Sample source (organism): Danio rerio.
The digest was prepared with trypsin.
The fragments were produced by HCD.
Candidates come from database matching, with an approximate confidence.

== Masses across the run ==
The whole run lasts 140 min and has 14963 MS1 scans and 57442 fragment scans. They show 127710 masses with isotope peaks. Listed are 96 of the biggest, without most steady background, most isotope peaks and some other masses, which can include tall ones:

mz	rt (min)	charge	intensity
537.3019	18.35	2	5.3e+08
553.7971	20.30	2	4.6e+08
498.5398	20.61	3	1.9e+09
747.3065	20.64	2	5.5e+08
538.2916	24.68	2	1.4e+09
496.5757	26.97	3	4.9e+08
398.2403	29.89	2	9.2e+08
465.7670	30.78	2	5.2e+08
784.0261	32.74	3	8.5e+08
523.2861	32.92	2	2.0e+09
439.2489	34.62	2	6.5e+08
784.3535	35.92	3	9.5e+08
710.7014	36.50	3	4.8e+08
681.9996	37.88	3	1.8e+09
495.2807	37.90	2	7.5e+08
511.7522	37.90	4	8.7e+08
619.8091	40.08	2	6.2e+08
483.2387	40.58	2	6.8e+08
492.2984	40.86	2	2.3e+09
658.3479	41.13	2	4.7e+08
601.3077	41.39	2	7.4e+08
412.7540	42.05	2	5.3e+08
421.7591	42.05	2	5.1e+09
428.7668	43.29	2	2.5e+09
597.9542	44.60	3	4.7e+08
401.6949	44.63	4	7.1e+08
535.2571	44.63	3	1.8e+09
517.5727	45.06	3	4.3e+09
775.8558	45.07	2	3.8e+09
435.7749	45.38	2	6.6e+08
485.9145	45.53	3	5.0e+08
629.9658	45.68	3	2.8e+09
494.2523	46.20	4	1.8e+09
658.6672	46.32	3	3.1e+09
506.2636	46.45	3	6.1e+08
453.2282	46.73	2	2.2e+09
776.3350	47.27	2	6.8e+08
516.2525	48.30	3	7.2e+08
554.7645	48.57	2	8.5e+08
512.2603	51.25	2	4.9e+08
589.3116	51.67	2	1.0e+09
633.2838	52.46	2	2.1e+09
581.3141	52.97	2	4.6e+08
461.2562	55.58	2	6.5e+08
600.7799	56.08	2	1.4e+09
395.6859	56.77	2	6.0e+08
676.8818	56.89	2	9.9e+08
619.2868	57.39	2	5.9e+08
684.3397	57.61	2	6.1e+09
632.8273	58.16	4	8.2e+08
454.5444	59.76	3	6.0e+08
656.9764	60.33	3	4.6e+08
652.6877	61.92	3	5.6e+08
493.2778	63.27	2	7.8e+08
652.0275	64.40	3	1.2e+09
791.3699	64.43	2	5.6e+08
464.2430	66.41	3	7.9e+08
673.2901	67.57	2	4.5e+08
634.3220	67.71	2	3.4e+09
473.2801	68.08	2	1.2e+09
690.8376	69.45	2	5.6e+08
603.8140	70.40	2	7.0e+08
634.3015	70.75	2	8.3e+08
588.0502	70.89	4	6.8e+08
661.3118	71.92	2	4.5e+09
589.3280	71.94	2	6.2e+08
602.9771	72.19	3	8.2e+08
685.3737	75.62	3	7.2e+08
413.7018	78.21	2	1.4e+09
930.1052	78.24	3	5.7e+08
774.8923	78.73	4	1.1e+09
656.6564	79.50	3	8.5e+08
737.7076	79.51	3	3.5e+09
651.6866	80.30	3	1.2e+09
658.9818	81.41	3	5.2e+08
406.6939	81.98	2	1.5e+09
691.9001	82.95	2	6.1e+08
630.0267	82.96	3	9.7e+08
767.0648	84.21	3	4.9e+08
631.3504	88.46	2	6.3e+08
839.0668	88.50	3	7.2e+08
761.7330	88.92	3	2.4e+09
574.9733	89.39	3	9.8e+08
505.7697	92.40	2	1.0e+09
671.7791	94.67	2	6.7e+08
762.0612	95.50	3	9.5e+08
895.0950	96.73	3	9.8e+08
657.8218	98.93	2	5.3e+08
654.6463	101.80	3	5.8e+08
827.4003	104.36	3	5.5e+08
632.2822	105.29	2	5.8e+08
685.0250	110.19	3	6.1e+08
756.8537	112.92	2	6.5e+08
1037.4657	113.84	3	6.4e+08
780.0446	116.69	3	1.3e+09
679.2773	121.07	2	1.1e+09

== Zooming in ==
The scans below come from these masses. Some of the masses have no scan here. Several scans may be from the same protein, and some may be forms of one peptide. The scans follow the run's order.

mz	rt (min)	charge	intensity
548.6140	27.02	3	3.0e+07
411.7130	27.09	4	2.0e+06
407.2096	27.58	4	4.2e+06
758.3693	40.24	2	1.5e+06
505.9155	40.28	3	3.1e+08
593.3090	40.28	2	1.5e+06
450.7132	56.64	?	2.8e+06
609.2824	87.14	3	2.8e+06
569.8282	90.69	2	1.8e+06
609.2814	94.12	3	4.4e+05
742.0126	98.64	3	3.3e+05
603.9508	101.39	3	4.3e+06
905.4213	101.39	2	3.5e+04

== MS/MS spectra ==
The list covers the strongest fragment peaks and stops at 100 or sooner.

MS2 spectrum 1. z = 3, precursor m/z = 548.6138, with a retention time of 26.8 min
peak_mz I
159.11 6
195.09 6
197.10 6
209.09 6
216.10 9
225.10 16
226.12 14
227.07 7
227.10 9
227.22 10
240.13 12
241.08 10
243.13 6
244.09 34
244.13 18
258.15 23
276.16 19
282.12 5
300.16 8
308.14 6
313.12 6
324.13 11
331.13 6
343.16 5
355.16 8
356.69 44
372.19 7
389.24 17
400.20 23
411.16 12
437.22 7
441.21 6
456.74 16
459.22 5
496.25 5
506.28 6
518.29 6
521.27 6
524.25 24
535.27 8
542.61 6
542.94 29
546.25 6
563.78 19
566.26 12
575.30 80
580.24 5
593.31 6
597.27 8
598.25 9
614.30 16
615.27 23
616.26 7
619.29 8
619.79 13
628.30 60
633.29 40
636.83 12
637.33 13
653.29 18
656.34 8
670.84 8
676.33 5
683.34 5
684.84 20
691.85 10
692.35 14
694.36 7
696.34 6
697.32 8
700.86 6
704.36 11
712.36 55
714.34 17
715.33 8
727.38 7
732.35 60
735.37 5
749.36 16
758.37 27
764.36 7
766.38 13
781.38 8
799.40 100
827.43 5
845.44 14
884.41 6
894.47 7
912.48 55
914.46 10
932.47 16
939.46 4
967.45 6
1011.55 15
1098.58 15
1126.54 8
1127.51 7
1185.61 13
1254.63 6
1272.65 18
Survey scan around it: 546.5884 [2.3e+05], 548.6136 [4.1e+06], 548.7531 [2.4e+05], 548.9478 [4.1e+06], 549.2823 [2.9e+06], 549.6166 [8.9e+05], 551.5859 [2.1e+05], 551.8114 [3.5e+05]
Assigned peaks:
276.16 y2+
389.24 y3+
518.29 y4+
575.30 y5+
712.36 y6+
356.69 y6++
799.40 y7+
400.20 y7++
912.48 y8+
456.74 y8++
1011.55 y9+
506.28 y9++
1098.58 y10+
1185.61 y11+
593.31 y11++
1272.65 y12+
636.83 y12++
700.86 y13++
758.37 y14++
244.13 b2+
372.19 b3+
459.22 b4+
546.25 b5+
633.29 b6+
732.35 b7+
845.44 b8+
932.47 b9+
535.27 b10++
1126.54 b11+
563.78 b11++
628.30 b12++
684.84 b13++
749.36 b14++
258.15 y2-H2O+
694.36 y6-H2O+
781.38 y7-H2O+
894.47 y8-H2O+
1254.63 y12-H2O+
691.85 y13-H2O++
692.35 y13-NH3++
226.12 b2-H2O+
227.10 b2-NH3+
355.16 b3-NH3+
441.21 b4-H2O+
615.27 b6-H2O+
616.26 b6-NH3+
308.14 b6-H2O++
714.34 b7-H2O+
715.33 b7-NH3+
827.43 b8-H2O+
914.46 b9-H2O+
619.29 b12-H2O++
619.79 b12-NH3++
676.33 b13-NH3++
704.36 a7+
542.61 prec-H2O+++
542.94 prec-NH3+++
195.09 HG internal
197.10 SH-CO internal
216.10 QS internal
225.10 SH internal
243.13 EL internal
244.09 DQ internal
282.12 SHG internal
300.16 GEL internal
313.12 DQS-H2O internal
324.13 HGE internal
331.13 DQS internal
411.16 SHGE internal
437.22 HGEL internal
637.33 y12++ iso1
Peptide matches:
1. KDQSSSVLSHGELEK: 99%
From: Myosin-9 isoform X1 (myh9b, A0AC58J082)

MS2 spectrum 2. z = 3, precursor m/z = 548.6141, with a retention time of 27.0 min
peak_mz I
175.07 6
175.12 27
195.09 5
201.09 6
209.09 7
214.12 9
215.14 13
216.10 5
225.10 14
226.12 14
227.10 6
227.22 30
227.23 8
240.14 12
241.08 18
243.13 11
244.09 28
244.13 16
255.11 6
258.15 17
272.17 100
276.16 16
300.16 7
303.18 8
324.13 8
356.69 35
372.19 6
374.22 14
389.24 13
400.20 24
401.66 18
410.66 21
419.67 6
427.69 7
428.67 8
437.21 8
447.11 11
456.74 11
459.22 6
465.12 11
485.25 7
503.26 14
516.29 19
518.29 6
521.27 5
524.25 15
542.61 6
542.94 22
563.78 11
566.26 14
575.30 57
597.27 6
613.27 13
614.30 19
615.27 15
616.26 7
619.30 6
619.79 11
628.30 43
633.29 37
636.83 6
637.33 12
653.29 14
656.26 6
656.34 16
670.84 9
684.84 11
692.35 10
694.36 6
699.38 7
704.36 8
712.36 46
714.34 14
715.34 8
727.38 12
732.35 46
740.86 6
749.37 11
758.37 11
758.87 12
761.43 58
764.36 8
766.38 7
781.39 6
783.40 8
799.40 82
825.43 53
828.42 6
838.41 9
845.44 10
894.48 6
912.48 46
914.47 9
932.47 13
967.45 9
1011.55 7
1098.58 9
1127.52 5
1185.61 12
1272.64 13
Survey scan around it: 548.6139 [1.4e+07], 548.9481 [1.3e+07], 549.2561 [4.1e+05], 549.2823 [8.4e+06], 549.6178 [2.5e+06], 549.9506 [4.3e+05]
The same precursor as scan 1 and at about the same time. The peaks in common include that scan's y8+, y8++, y9+, y10+, y11+, y12+, y12++ and y14++.
Assigned peaks:
276.16 y2+
389.24 y3+
518.29 y4+
575.30 y5+
712.36 y6+
356.69 y6++
799.40 y7+
400.20 y7++
912.48 y8+
456.74 y8++
1011.55 y9+
1098.58 y10+
1185.61 y11+
1272.64 y12+
636.83 y12++
758.37 y14++
244.13 b2+
372.19 b3+
459.22 b4+
633.29 b6+
732.35 b7+
845.44 b8+
932.47 b9+
563.78 b11++
628.30 b12++
684.84 b13++
749.37 b14++
258.15 y2-H2O+
694.36 y6-H2O+
781.39 y7-H2O+
894.48 y8-H2O+
692.35 y13-NH3++
226.12 b2-H2O+
227.10 b2-NH3+
615.27 b6-H2O+
616.26 b6-NH3+
714.34 b7-H2O+
828.42 b8-NH3+
914.47 b9-H2O+
619.30 b12-H2O++
619.79 b12-NH3++
740.86 b14-NH3++
704.36 a7+
542.61 prec-H2O+++
542.94 prec-NH3+++
175.07 SS internal
195.09 HG internal
215.14 EL-CO internal
216.10 QS internal
225.10 SH internal
243.13 EL internal
244.09 DQ internal
300.16 GEL internal
324.13 HGE internal
437.21 HGEL internal
758.87 y14++ iso1
Peptide matches:
1. KDQSSSVLSHGELEK: 99%
From: Myosin-9 isoform X1 (myh9b, A0AC58J082)

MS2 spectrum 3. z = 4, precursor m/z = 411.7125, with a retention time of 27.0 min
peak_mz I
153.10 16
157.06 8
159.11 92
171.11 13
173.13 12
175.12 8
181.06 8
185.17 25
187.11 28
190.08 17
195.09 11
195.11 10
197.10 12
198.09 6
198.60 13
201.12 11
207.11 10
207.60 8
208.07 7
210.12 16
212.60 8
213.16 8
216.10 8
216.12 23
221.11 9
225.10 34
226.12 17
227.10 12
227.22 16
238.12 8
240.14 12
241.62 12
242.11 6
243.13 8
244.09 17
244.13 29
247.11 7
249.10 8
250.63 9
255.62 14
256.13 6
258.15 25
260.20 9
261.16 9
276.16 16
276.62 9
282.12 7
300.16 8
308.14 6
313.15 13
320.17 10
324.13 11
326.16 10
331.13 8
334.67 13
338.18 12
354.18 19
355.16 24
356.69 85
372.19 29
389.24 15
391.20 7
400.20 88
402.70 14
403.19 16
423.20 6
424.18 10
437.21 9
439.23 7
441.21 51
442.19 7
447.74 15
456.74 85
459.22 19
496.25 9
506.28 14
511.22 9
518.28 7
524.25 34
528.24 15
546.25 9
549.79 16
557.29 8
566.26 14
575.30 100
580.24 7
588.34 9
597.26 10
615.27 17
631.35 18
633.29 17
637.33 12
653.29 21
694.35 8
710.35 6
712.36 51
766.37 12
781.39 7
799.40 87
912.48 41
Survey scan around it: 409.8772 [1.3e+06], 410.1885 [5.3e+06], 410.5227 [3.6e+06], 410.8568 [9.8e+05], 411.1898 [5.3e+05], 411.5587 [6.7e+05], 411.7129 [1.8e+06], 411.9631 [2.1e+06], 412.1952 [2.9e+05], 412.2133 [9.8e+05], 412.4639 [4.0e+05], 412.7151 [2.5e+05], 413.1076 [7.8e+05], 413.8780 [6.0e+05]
Same neutral mass as scan 2, in a different charge state and at about the same time. The peaks in common include that scan's y4+, y5+, y6+, y6++, y7+, y7++, y8+ and y8++.
Assigned peaks:
276.16 y2+
389.24 y3+
518.28 y4+
575.30 y5+
712.36 y6+
356.69 y6++
799.40 y7+
400.20 y7++
912.48 y8+
456.74 y8++
506.28 y9++
549.79 y10++
244.13 b2+
372.19 b3+
459.22 b4+
546.25 b5+
633.29 b6+
258.15 y2-H2O+
694.35 y6-H2O+
781.39 y7-H2O+
391.20 y7-H2O++
447.74 y8-H2O++
226.12 b2-H2O+
227.10 b2-NH3+
354.18 b3-H2O+
355.16 b3-NH3+
441.21 b4-H2O+
442.19 b4-NH3+
221.11 b4-H2O++
528.24 b5-H2O+
615.27 b6-H2O+
308.14 b6-H2O++
159.11 SV-CO internal
173.13 LS-CO internal
185.17 VL-CO internal
187.11 SV internal
195.09 HG internal
197.10 SH-CO internal
198.09 QS-H2O internal
201.12 LS internal
213.16 VL internal
216.10 QS internal
225.10 SH internal
243.13 EL internal
244.09 DQ internal
282.12 SHG internal
300.16 GEL internal
320.17 LSH-H2O internal
324.13 HGE internal
331.13 DQS internal
338.18 LSH internal
437.21 HGEL internal
Peptide matches:
1. KDQSSSVLSHGELEK: 99%
From: Myosin-9 isoform X1 (myh9b, A0AC58J082)

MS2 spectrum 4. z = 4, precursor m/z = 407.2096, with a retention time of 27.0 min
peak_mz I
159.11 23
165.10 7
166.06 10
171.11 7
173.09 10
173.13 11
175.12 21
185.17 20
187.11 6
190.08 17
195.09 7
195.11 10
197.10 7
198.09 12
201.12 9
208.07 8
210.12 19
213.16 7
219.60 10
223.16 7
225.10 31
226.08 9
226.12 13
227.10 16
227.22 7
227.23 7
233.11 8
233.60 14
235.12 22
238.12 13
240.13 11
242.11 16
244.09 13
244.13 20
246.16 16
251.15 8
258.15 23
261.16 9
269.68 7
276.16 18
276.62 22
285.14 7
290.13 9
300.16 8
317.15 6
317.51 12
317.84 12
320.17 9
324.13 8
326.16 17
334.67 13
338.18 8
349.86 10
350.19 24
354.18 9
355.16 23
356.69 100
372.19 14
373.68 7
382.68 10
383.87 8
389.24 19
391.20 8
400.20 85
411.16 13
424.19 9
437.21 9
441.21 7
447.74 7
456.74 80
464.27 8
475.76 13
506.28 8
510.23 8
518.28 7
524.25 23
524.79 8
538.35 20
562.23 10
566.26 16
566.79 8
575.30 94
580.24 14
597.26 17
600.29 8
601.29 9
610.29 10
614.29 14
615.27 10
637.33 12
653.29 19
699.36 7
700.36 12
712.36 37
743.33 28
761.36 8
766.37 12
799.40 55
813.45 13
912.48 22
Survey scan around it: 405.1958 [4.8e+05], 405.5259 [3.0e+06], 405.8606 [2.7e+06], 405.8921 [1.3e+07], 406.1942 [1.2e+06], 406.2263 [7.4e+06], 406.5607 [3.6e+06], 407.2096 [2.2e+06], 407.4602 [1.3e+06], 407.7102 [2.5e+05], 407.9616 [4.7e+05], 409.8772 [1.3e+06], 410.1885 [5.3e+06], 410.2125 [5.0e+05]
Compared with scan 1, this peptide measures about 18.01 Da lighter. Recurring here: that scan's y5+, y6+, y6++, y7+, y7++, y8+, y8++ and y9++. Shifted by that mass: that scan's b4+ to 441.21, b6+ to 615.27.
Assigned peaks:
276.16 y2+
389.24 y3+
518.28 y4+
575.30 y5+
712.36 y6+
356.69 y6++
799.40 y7+
400.20 y7++
912.48 y8+
456.74 y8++
506.28 y9++
244.13 b2+
372.19 b3+
441.21 b4+
615.27 b6+
258.15 y2-H2O+
391.20 y7-H2O++
447.74 y8-H2O++
226.12 b2-H2O+
227.10 b2-NH3+
354.18 b3-H2O+
355.16 b3-NH3+
424.19 b4-NH3+
510.23 b5-H2O+
597.26 b6-H2O+
610.29 b12-H2O++
159.11 SV-CO internal
173.13 LS-CO internal
185.17 VL-CO internal
187.11 SV internal
195.09 HG internal
197.10 SH-CO internal
198.09 QS[Dehydrated] internal
201.12 LS internal
213.16 VL internal
225.10 SH internal
244.09 DQ internal
300.16 GEL internal
320.17 LSH-H2O internal
324.13 HGE internal
338.18 LSH internal
411.16 SHGE internal
437.21 HGEL internal
Peptide matches:
1. KDQS[Dehydrated]SSVLSHGELEK: 60%
2. KDQSS[Dehydrated]SVLSHGELEK: 25%
From: Myosin-9 isoform X1 (myh9b, A0AC58J082)

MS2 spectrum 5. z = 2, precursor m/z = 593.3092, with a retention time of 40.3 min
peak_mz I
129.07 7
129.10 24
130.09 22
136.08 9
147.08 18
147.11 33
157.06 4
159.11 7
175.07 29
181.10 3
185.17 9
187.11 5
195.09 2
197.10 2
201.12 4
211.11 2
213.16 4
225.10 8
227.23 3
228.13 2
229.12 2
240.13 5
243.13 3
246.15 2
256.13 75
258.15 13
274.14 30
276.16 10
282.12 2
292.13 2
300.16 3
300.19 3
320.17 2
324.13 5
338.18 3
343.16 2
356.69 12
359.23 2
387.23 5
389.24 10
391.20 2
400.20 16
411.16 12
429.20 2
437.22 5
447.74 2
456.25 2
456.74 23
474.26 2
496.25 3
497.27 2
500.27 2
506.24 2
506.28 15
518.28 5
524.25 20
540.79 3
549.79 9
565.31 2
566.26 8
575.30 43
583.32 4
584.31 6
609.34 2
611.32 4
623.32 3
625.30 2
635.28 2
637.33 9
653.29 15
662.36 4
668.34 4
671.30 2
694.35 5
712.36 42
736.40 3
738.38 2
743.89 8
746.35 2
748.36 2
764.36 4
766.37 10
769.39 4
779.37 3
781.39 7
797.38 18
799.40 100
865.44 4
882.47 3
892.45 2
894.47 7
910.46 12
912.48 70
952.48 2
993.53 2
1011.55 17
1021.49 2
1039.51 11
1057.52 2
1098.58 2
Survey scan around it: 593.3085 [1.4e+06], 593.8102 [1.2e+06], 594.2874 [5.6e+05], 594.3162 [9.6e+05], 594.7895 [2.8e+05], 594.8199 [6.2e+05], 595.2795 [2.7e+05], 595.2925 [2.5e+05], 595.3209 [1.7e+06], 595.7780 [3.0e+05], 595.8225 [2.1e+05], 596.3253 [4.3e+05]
Against scan 1, the neutral mass is about 458.22 Da lighter. The peaks in common include scan 1's y6++, y7+, y7++, y8+, y8++, y9+, y9++ and y10+. Shifted by that mass: scan 1's b6+ to 175.07 (b2+ here), b7+ to 274.14 (b3+ here), b8+ to 387.23 (b4+ here), b9+ to 474.26 (b5+ here), b11+ to 668.34 (b7+ here).
Assigned peaks:
147.11 y1+
276.16 y2+
389.24 y3+
518.28 y4+
575.30 y5+
712.36 y6+
356.69 y6++
799.40 y7+
400.20 y7++
912.48 y8+
456.74 y8++
1011.55 y9+
506.28 y9++
1098.58 y10+
549.79 y10++
175.07 b2+
274.14 b3+
387.23 b4+
474.26 b5+
611.32 b6+
668.34 b7+
797.38 b8+
910.46 b9+
1039.51 b10+
129.10 y1-H2O+
130.09 y1-NH3+
258.15 y2-H2O+
500.27 y4-H2O+
694.35 y6-H2O+
781.39 y7-H2O+
391.20 y7-H2O++
894.47 y8-H2O+
447.74 y8-H2O++
993.53 y9-H2O+
497.27 y9-H2O++
540.79 y10-H2O++
157.06 b2-H2O+
256.13 b3-H2O+
456.25 b5-H2O+
779.37 b8-H2O+
892.45 b9-H2O+
1021.49 b10-H2O+
147.08 a2+
246.15 a3+
359.23 a4+
583.32 a6+
769.39 a8+
882.47 a9+
584.31 prec-H2O++
159.11 SV-CO internal
185.17 VL-CO internal
187.11 SV internal
195.09 HG internal
197.10 SH-CO internal
201.12 LS internal
213.16 VL internal
225.10 SH internal
243.13 EL internal
282.12 SHG internal
300.16 GEL internal
300.19 SVL internal
320.17 LSH-H2O internal
324.13 HGE internal
338.18 LSH internal
411.16 SHGE internal
429.20 GELE internal
437.22 HGEL internal
Peptide matches:
1. SSVLSHGELEK: 99%
From: Myosin-9 isoform X1 (myh9b, A0AC58J082)

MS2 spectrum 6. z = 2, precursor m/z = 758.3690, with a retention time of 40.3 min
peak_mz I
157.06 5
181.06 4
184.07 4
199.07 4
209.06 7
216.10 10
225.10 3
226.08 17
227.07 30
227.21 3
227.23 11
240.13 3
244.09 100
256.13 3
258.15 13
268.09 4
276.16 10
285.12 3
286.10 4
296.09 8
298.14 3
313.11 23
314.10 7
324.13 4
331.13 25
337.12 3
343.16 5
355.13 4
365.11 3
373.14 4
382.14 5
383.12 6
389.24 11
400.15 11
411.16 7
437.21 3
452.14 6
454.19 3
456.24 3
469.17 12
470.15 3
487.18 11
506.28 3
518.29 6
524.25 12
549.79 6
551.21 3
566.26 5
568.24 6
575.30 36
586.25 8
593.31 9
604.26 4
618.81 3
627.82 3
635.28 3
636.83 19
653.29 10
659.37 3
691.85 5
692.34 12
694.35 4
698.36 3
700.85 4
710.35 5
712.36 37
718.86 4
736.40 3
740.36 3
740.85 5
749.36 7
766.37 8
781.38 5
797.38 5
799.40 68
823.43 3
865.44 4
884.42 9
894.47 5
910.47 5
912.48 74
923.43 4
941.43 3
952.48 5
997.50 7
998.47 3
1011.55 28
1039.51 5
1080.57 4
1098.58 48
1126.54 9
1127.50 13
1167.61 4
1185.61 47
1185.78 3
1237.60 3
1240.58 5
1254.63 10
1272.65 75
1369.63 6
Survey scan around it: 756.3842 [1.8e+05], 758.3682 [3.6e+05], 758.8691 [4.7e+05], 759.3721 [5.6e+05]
Compared with scan 1, this peptide measures about 128.10 Da lighter. The peaks in common include that scan's y9+, y9++, y10+, y11+, y11++, y12+, y12++ and y13++. Moved by the same mass: that scan's b3+ to 244.09 (b2+ here), b4+ to 331.13 (b3+ here), b7+ to 604.26 (b6+ here).
Assigned peaks:
276.16 y2+
389.24 y3+
518.29 y4+
575.30 y5+
712.36 y6+
799.40 y7+
912.48 y8+
1011.55 y9+
506.28 y9++
1098.58 y10+
549.79 y10++
1185.61 y11+
593.31 y11++
1272.65 y12+
636.83 y12++
700.85 y13++
244.09 b2+
331.13 b3+
604.26 b6+
941.43 b9+
1127.50 b11+
1240.58 b12+
1369.63 b13+
258.15 y2-H2O+
694.35 y6-H2O+
781.38 y7-H2O+
894.47 y8-H2O+
1080.57 y10-H2O+
1167.61 y11-H2O+
1254.63 y12-H2O+
627.82 y12-H2O++
691.85 y13-H2O++
692.34 y13-NH3++
226.08 b2-H2O+
227.07 b2-NH3+
313.11 b3-H2O+
314.10 b3-NH3+
400.15 b4-H2O+
487.18 b5-H2O+
586.25 b6-H2O+
923.43 b9-H2O+
216.10 a2+
749.36 prec-H2O++
225.10 SH internal
324.13 HGE internal
411.16 SHGE internal
437.21 HGEL internal
Peptide matches:
1. DQSSSVLSHGELEK: 99%
From: Myosin-9 isoform X1 (myh9b, A0AC58J082)

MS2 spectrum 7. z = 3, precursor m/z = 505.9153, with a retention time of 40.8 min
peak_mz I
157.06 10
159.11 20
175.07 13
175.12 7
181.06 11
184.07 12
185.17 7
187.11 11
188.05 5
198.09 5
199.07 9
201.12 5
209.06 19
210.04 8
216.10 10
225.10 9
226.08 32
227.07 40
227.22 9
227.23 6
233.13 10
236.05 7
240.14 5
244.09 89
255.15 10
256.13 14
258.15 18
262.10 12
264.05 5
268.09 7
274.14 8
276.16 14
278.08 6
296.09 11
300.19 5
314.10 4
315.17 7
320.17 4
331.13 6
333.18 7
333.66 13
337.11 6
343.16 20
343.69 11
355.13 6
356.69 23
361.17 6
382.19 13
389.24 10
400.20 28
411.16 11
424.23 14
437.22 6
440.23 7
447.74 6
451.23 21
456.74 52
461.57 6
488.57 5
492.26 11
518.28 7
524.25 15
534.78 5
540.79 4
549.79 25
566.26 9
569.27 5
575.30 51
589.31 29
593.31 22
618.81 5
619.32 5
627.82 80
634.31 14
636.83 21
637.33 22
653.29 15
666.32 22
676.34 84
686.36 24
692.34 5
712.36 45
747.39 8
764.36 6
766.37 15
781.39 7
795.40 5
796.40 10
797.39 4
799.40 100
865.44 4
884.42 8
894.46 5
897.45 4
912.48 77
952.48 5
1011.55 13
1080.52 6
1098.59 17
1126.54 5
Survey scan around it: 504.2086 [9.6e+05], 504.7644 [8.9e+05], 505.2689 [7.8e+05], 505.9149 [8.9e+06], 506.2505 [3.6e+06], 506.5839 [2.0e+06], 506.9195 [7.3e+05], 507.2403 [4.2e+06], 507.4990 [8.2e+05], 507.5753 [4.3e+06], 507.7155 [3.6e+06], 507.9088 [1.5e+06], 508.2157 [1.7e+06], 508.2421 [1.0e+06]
Same neutral mass as scan 6, in a different charge state and at about the same time. Shared peaks include that scan's y6+, y7+, y8+, y9+, y10+, y10++, y11++ and y12++.
Assigned peaks:
276.16 y2+
389.24 y3+
518.28 y4+
575.30 y5+
712.36 y6+
356.69 y6++
799.40 y7+
400.20 y7++
912.48 y8+
456.74 y8++
1011.55 y9+
1098.59 y10+
549.79 y10++
593.31 y11++
636.83 y12++
244.09 b2+
331.13 b3+
258.15 y2-H2O+
781.39 y7-H2O+
894.46 y8-H2O+
447.74 y8-H2O++
540.79 y10-H2O++
627.82 y12-H2O++
692.34 y13-NH3++
226.08 b2-H2O+
227.07 b2-NH3+
314.10 b3-NH3+
216.10 a2+
157.06 SS-H2O internal
159.11 SV-CO internal
175.07 SS internal
187.11 SV internal
201.12 LS internal
225.10 SH internal
256.13 SSV-H2O internal
262.10 SSS internal
274.14 SSV internal
300.19 SVL internal
361.17 SSSV internal
411.16 SHGE internal
437.22 HGEL internal
637.33 y12++ iso1
Peptide matches:
1. DQSSSVLSHGELEK: 99%
From: Myosin-9 isoform X1 (myh9b, A0AC58J082)

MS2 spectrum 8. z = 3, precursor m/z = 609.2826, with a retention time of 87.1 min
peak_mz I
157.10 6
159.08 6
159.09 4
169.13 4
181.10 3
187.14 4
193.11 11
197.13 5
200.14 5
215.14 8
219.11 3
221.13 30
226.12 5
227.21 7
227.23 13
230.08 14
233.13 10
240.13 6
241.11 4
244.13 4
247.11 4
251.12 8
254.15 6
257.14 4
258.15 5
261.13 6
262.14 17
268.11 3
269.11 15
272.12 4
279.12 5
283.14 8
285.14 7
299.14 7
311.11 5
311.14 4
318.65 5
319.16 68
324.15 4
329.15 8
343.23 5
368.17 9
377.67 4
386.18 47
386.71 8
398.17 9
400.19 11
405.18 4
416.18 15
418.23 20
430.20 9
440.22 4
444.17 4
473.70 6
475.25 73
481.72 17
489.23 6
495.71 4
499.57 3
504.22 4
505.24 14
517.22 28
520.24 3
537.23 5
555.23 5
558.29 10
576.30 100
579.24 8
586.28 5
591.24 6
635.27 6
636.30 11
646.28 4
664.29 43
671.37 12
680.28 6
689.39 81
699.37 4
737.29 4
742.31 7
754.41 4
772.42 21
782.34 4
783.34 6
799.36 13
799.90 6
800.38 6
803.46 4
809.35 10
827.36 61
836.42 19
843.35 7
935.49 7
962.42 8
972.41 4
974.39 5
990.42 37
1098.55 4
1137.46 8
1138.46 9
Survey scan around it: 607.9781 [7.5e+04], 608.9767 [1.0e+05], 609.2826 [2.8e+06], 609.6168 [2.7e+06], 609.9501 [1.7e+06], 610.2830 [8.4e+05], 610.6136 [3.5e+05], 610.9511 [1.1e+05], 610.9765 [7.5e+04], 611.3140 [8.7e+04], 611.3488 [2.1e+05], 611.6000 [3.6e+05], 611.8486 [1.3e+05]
Assigned peaks:
262.14 y2+
319.16 y3+
418.23 y4+
475.25 y5+
576.30 y6+
689.39 y7+
836.42 y8+
386.18 b3+
517.22 b4+
664.29 b5+
827.36 b6+
990.42 b7+
495.71 b7++
1137.46 b8+
244.13 y2-H2O+
558.29 y6-H2O+
671.37 y7-H2O+
772.42 y8-CH4SO+
935.49 y9-CH4SO+
1098.55 y10-CH4SO+
368.17 b3-H2O+
646.28 b5-H2O+
809.35 b6-H2O+
405.18 b6-H2O++
972.41 b7-H2O+
221.13 a2+
489.23 a4+
636.30 a5+
799.36 a6+
962.42 a7+
157.10 GV internal
159.08 TG internal
187.14 LT-CO internal
197.13 LT-H2O internal
215.14 LT internal
233.13 M[Oxidation]L-CO internal
240.13 TGV-H2O internal
241.11 HM-CO internal
251.12 MF-CO internal
257.14 FH-CO internal
258.15 TGV internal
261.13 M[Oxidation]L internal
269.11 HM internal
272.12 VGD internal
279.12 MF internal
283.14 FY-CO internal
285.14 FH internal
311.11 YM[Oxidation] internal
311.14 FY internal
329.15 GVGD internal
416.18 FHM internal
579.24 HMFY internal
1138.46 b8+ iso1
Peptide matches:
1. TFHMFYYM[Oxidation]LTGVGDK: 99%
From: Myosin-9 isoform X1 (myh9b, A0AC58J082)

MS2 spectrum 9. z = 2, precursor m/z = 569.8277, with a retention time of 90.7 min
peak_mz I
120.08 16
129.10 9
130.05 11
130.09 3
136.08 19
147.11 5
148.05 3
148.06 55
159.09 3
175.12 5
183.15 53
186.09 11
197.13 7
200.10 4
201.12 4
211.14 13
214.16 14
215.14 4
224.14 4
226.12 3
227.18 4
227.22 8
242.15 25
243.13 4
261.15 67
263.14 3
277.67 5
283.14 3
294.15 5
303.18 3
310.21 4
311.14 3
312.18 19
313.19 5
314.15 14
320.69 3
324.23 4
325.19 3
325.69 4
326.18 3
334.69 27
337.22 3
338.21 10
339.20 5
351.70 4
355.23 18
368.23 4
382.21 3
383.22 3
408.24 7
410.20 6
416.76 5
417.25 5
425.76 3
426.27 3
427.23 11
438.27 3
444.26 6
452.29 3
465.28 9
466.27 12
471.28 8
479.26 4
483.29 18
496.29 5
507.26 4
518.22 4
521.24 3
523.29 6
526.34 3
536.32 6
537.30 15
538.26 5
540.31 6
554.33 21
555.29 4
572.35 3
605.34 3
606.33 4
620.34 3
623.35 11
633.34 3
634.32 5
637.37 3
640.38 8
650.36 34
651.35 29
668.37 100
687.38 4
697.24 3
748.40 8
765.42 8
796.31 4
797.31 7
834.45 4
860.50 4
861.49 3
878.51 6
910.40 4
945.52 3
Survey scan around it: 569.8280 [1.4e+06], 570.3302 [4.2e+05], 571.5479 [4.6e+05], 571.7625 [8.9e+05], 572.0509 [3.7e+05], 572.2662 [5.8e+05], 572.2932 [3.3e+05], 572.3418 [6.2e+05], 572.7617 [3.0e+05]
Assigned peaks:
148.06 y1+
261.15 y2+
471.28 y4+
242.15 b2+
355.23 b3+
483.29 b4+
554.33 b5+
668.37 b6+
765.42 b7+
878.51 b8+
130.05 y1-H2O+
243.13 y2-H2O+
224.14 b2-H2O+
337.22 b3-H2O+
338.21 b3-NH3+
465.28 b4-H2O+
466.27 b4-NH3+
536.32 b5-H2O+
537.30 b5-NH3+
650.36 b6-H2O+
651.35 b6-NH3+
748.40 b7-NH3+
860.50 b8-H2O+
861.49 b8-NH3+
214.16 a2+
526.34 a5+
640.38 a6+
183.15 PI-CO internal
186.09 AN internal
200.10 QA internal
211.14 PI internal
227.18 LL internal
283.14 ANP internal
313.19 LQA internal
314.15 QAN internal
324.23 PIL internal
325.19 NPI internal
426.27 LLQA internal
427.23 LQAN internal
438.27 NPIL internal
Peptide matches:
1. QLLQANPILE: 95%
From: Myosin-9 isoform X1 (myh9b, A0AC58J082)

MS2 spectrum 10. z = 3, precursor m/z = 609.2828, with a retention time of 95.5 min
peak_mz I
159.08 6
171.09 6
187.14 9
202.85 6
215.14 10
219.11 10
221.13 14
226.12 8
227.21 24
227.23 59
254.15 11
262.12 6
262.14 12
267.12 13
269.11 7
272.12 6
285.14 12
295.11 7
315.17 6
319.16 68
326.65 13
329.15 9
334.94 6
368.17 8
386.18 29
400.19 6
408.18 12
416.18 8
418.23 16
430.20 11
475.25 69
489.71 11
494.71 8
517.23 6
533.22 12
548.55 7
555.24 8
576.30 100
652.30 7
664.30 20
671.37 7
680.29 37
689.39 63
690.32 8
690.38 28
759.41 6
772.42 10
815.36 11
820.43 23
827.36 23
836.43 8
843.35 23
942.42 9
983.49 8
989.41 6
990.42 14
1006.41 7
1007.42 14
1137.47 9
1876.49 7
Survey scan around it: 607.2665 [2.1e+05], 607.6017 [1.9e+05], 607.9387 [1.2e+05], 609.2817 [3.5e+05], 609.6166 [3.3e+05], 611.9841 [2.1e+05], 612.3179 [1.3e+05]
Same precursor as scan 8, but 8 min later. A modification may sit on another residue here, which would move the fragments between the two sites. Shared peaks include scan 8's b3+, y2+, y3+, y4+, y5+, y6+ and y7+.
Assigned peaks:
262.14 y2+
319.16 y3+
418.23 y4+
475.25 y5+
576.30 y6+
689.39 y7+
820.43 y8+
983.49 y9+
386.18 b3+
533.22 b4+
267.12 b4++
680.29 b5+
843.35 b6+
1006.41 b7+
671.37 y7-H2O+
368.17 b3-H2O+
942.42 b7-CH4SO+
494.71 b7-H2O++
221.13 a2+
652.30 a5+
815.36 a6+
159.08 TG internal
187.14 LT-CO internal
215.14 LT internal
272.12 VGD internal
285.14 FH internal
295.11 M[Oxidation]F internal
315.17 TGVG internal
329.15 GVGD internal
Peptide matches:
1. TFHM[Oxidation]FYYMLTGVGDK: 99%
From: Myosin-9 isoform X1 (myh9b, A0AC58J082)

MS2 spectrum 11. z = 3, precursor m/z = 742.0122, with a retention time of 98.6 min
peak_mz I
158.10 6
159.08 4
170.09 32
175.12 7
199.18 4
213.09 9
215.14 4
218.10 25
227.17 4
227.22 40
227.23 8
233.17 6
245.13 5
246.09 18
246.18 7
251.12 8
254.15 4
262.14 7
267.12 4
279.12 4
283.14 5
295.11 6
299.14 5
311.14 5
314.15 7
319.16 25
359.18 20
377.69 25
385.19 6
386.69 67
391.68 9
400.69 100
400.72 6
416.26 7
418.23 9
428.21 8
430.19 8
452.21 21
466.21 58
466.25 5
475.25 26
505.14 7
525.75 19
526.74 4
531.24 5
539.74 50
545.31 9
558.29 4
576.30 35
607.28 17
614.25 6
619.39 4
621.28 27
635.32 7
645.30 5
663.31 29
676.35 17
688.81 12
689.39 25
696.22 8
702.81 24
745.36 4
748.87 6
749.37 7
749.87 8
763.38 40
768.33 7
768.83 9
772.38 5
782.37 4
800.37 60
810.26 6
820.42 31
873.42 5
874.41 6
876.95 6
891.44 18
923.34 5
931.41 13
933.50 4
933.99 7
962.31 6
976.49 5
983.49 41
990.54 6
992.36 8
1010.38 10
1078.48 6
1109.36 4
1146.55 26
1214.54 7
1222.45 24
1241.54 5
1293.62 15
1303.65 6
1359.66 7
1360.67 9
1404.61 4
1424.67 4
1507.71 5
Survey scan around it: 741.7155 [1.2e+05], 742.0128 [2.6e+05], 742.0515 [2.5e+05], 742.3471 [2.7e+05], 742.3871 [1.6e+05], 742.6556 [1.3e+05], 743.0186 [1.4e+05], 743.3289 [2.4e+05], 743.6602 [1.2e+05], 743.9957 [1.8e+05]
Against scan 10, this peptide measures about 398.19 Da heavier. Recurring here: scan 10's y2+, y3+, y4+, y5+, y6+, y7+, y8+ and y9+. Moved by the same mass, divided by the ion's charge: that scan's b4+ to 931.41 (b7+ here), b4++ to 466.21 (b7++ here), b5+ to 1078.48 (b8+ here), b6+ to 1241.54 (b9+ here), b7+ to 1404.61 (b10+ here).
Assigned peaks:
262.14 y2+
319.16 y3+
418.23 y4+
475.25 y5+
576.30 y6+
689.39 y7+
820.42 y8+
983.49 y9+
1146.55 y10+
1293.62 y11+
1424.67 y12+
663.31 b5+
800.37 b6+
400.69 b6++
931.41 b7+
466.21 b7++
1078.48 b8+
539.74 b8++
1241.54 b9+
621.28 b9++
1404.61 b10+
702.81 b10++
768.33 b11++
558.29 y6-H2O+
645.30 b5-H2O+
391.68 b6-H2O++
635.32 a5+
772.38 a6+
159.08 TG internal
215.14 LT internal
245.13 ML internal
251.12 MF-CO internal
267.12 YM-CO internal
279.12 MF internal
283.14 FY-CO internal
295.11 YM internal
311.14 FY internal
768.83 b11++ iso1
Peptide matches:
1. EERTFHMFYYMLTGVGDK: 99%
From: Myosin-9 isoform X1 (myh9b, A0AC58J082)

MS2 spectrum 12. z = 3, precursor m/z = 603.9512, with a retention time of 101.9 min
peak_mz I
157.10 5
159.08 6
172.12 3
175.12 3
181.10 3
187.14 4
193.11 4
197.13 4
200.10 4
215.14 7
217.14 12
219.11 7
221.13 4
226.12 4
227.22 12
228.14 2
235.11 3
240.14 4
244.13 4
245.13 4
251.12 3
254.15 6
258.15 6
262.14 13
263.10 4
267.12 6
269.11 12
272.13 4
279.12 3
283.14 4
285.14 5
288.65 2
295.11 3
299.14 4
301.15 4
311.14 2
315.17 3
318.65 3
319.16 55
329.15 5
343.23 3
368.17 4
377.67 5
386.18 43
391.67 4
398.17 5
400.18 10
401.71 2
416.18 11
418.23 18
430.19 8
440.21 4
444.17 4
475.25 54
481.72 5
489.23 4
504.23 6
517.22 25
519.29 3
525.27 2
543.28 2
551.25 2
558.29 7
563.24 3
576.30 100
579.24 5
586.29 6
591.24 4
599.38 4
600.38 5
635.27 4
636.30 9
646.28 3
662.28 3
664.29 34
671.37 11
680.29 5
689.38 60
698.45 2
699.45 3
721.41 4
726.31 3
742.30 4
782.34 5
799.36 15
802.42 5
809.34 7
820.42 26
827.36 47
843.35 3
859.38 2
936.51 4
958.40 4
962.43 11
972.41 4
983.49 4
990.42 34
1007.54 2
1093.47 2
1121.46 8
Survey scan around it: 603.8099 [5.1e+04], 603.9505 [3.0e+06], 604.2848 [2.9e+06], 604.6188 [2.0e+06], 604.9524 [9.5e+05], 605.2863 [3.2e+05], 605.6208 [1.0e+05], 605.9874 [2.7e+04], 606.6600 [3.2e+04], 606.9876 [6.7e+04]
Compared with scan 8, the neutral mass is about 15.99 Da lighter. The peaks in common include scan 8's b6+, b7+, y2+, y3+, y4+, y5+, y6+ and y7+. Shifted by that mass: that scan's b8+ to 1121.46, y8+ to 820.42.
Assigned peaks:
262.14 y2+
319.16 y3+
418.23 y4+
475.25 y5+
576.30 y6+
288.65 y6++
689.38 y7+
820.42 y8+
983.49 y9+
386.18 b3+
517.22 b4+
664.29 b5+
827.36 b6+
990.42 b7+
1121.46 b8+
244.13 y2-H2O+
301.15 y3-H2O+
558.29 y6-H2O+
671.37 y7-H2O+
802.42 y8-H2O+
401.71 y8-H2O++
368.17 b3-H2O+
646.28 b5-H2O+
809.34 b6-H2O+
972.41 b7-H2O+
221.13 a2+
489.23 a4+
636.30 a5+
799.36 a6+
962.43 a7+
157.10 GV internal
159.08 TG internal
187.14 LT-CO internal
197.13 LT-H2O internal
215.14 LT internal
217.14 ML-CO internal
240.14 TGV-H2O internal
245.13 ML internal
251.12 MF-CO internal
258.15 TGV internal
267.12 YM-CO internal
269.11 HM internal
272.13 VGD internal
279.12 MF internal
283.14 FY-CO internal
285.14 FH internal
295.11 YM internal
311.14 FY internal
315.17 TGVG internal
329.15 GVGD internal
416.18 FHM internal
563.24 FHMF internal
579.24 HMFY internal
Peptide matches:
1. TFHMFYYMLTGVGDK: 99%
From: Myosin-9 isoform X1 (myh9b, A0AC58J082)

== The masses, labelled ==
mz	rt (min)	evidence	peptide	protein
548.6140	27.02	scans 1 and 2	KDQSSSVLSHGELEK	myh9b
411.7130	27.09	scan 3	KDQSSSVLSHGELEK	myh9b
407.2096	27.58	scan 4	KDQS[Dehydrated]SSVLSHGELEK (site uncertain)	myh9b
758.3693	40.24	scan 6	DQSSSVLSHGELEK	myh9b
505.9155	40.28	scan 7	DQSSSVLSHGELEK	myh9b
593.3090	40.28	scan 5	SSVLSHGELEK	myh9b
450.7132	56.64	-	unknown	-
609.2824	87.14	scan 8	TFHMFYYM[Oxidation]LTGVGDK	myh9b
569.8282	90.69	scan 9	QLLQANPILE	myh9b
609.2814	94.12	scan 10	TFHM[Oxidation]FYYMLTGVGDK	myh9b
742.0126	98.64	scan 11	EERTFHMFYYMLTGVGDK	myh9b
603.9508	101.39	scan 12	TFHMFYYMLTGVGDK	myh9b
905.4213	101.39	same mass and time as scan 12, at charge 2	TFHMFYYMLTGVGDK	myh9b

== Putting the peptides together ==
- Scans 1, 2, 3, 4, 5, 6, 7, 8, 9, 10, 11 and 12: 6 peptides of Myosin-9 isoform X1 (myh9b, A0AC58J082). These scans cover residues 200-224 and 275-292 of its 1960 residues.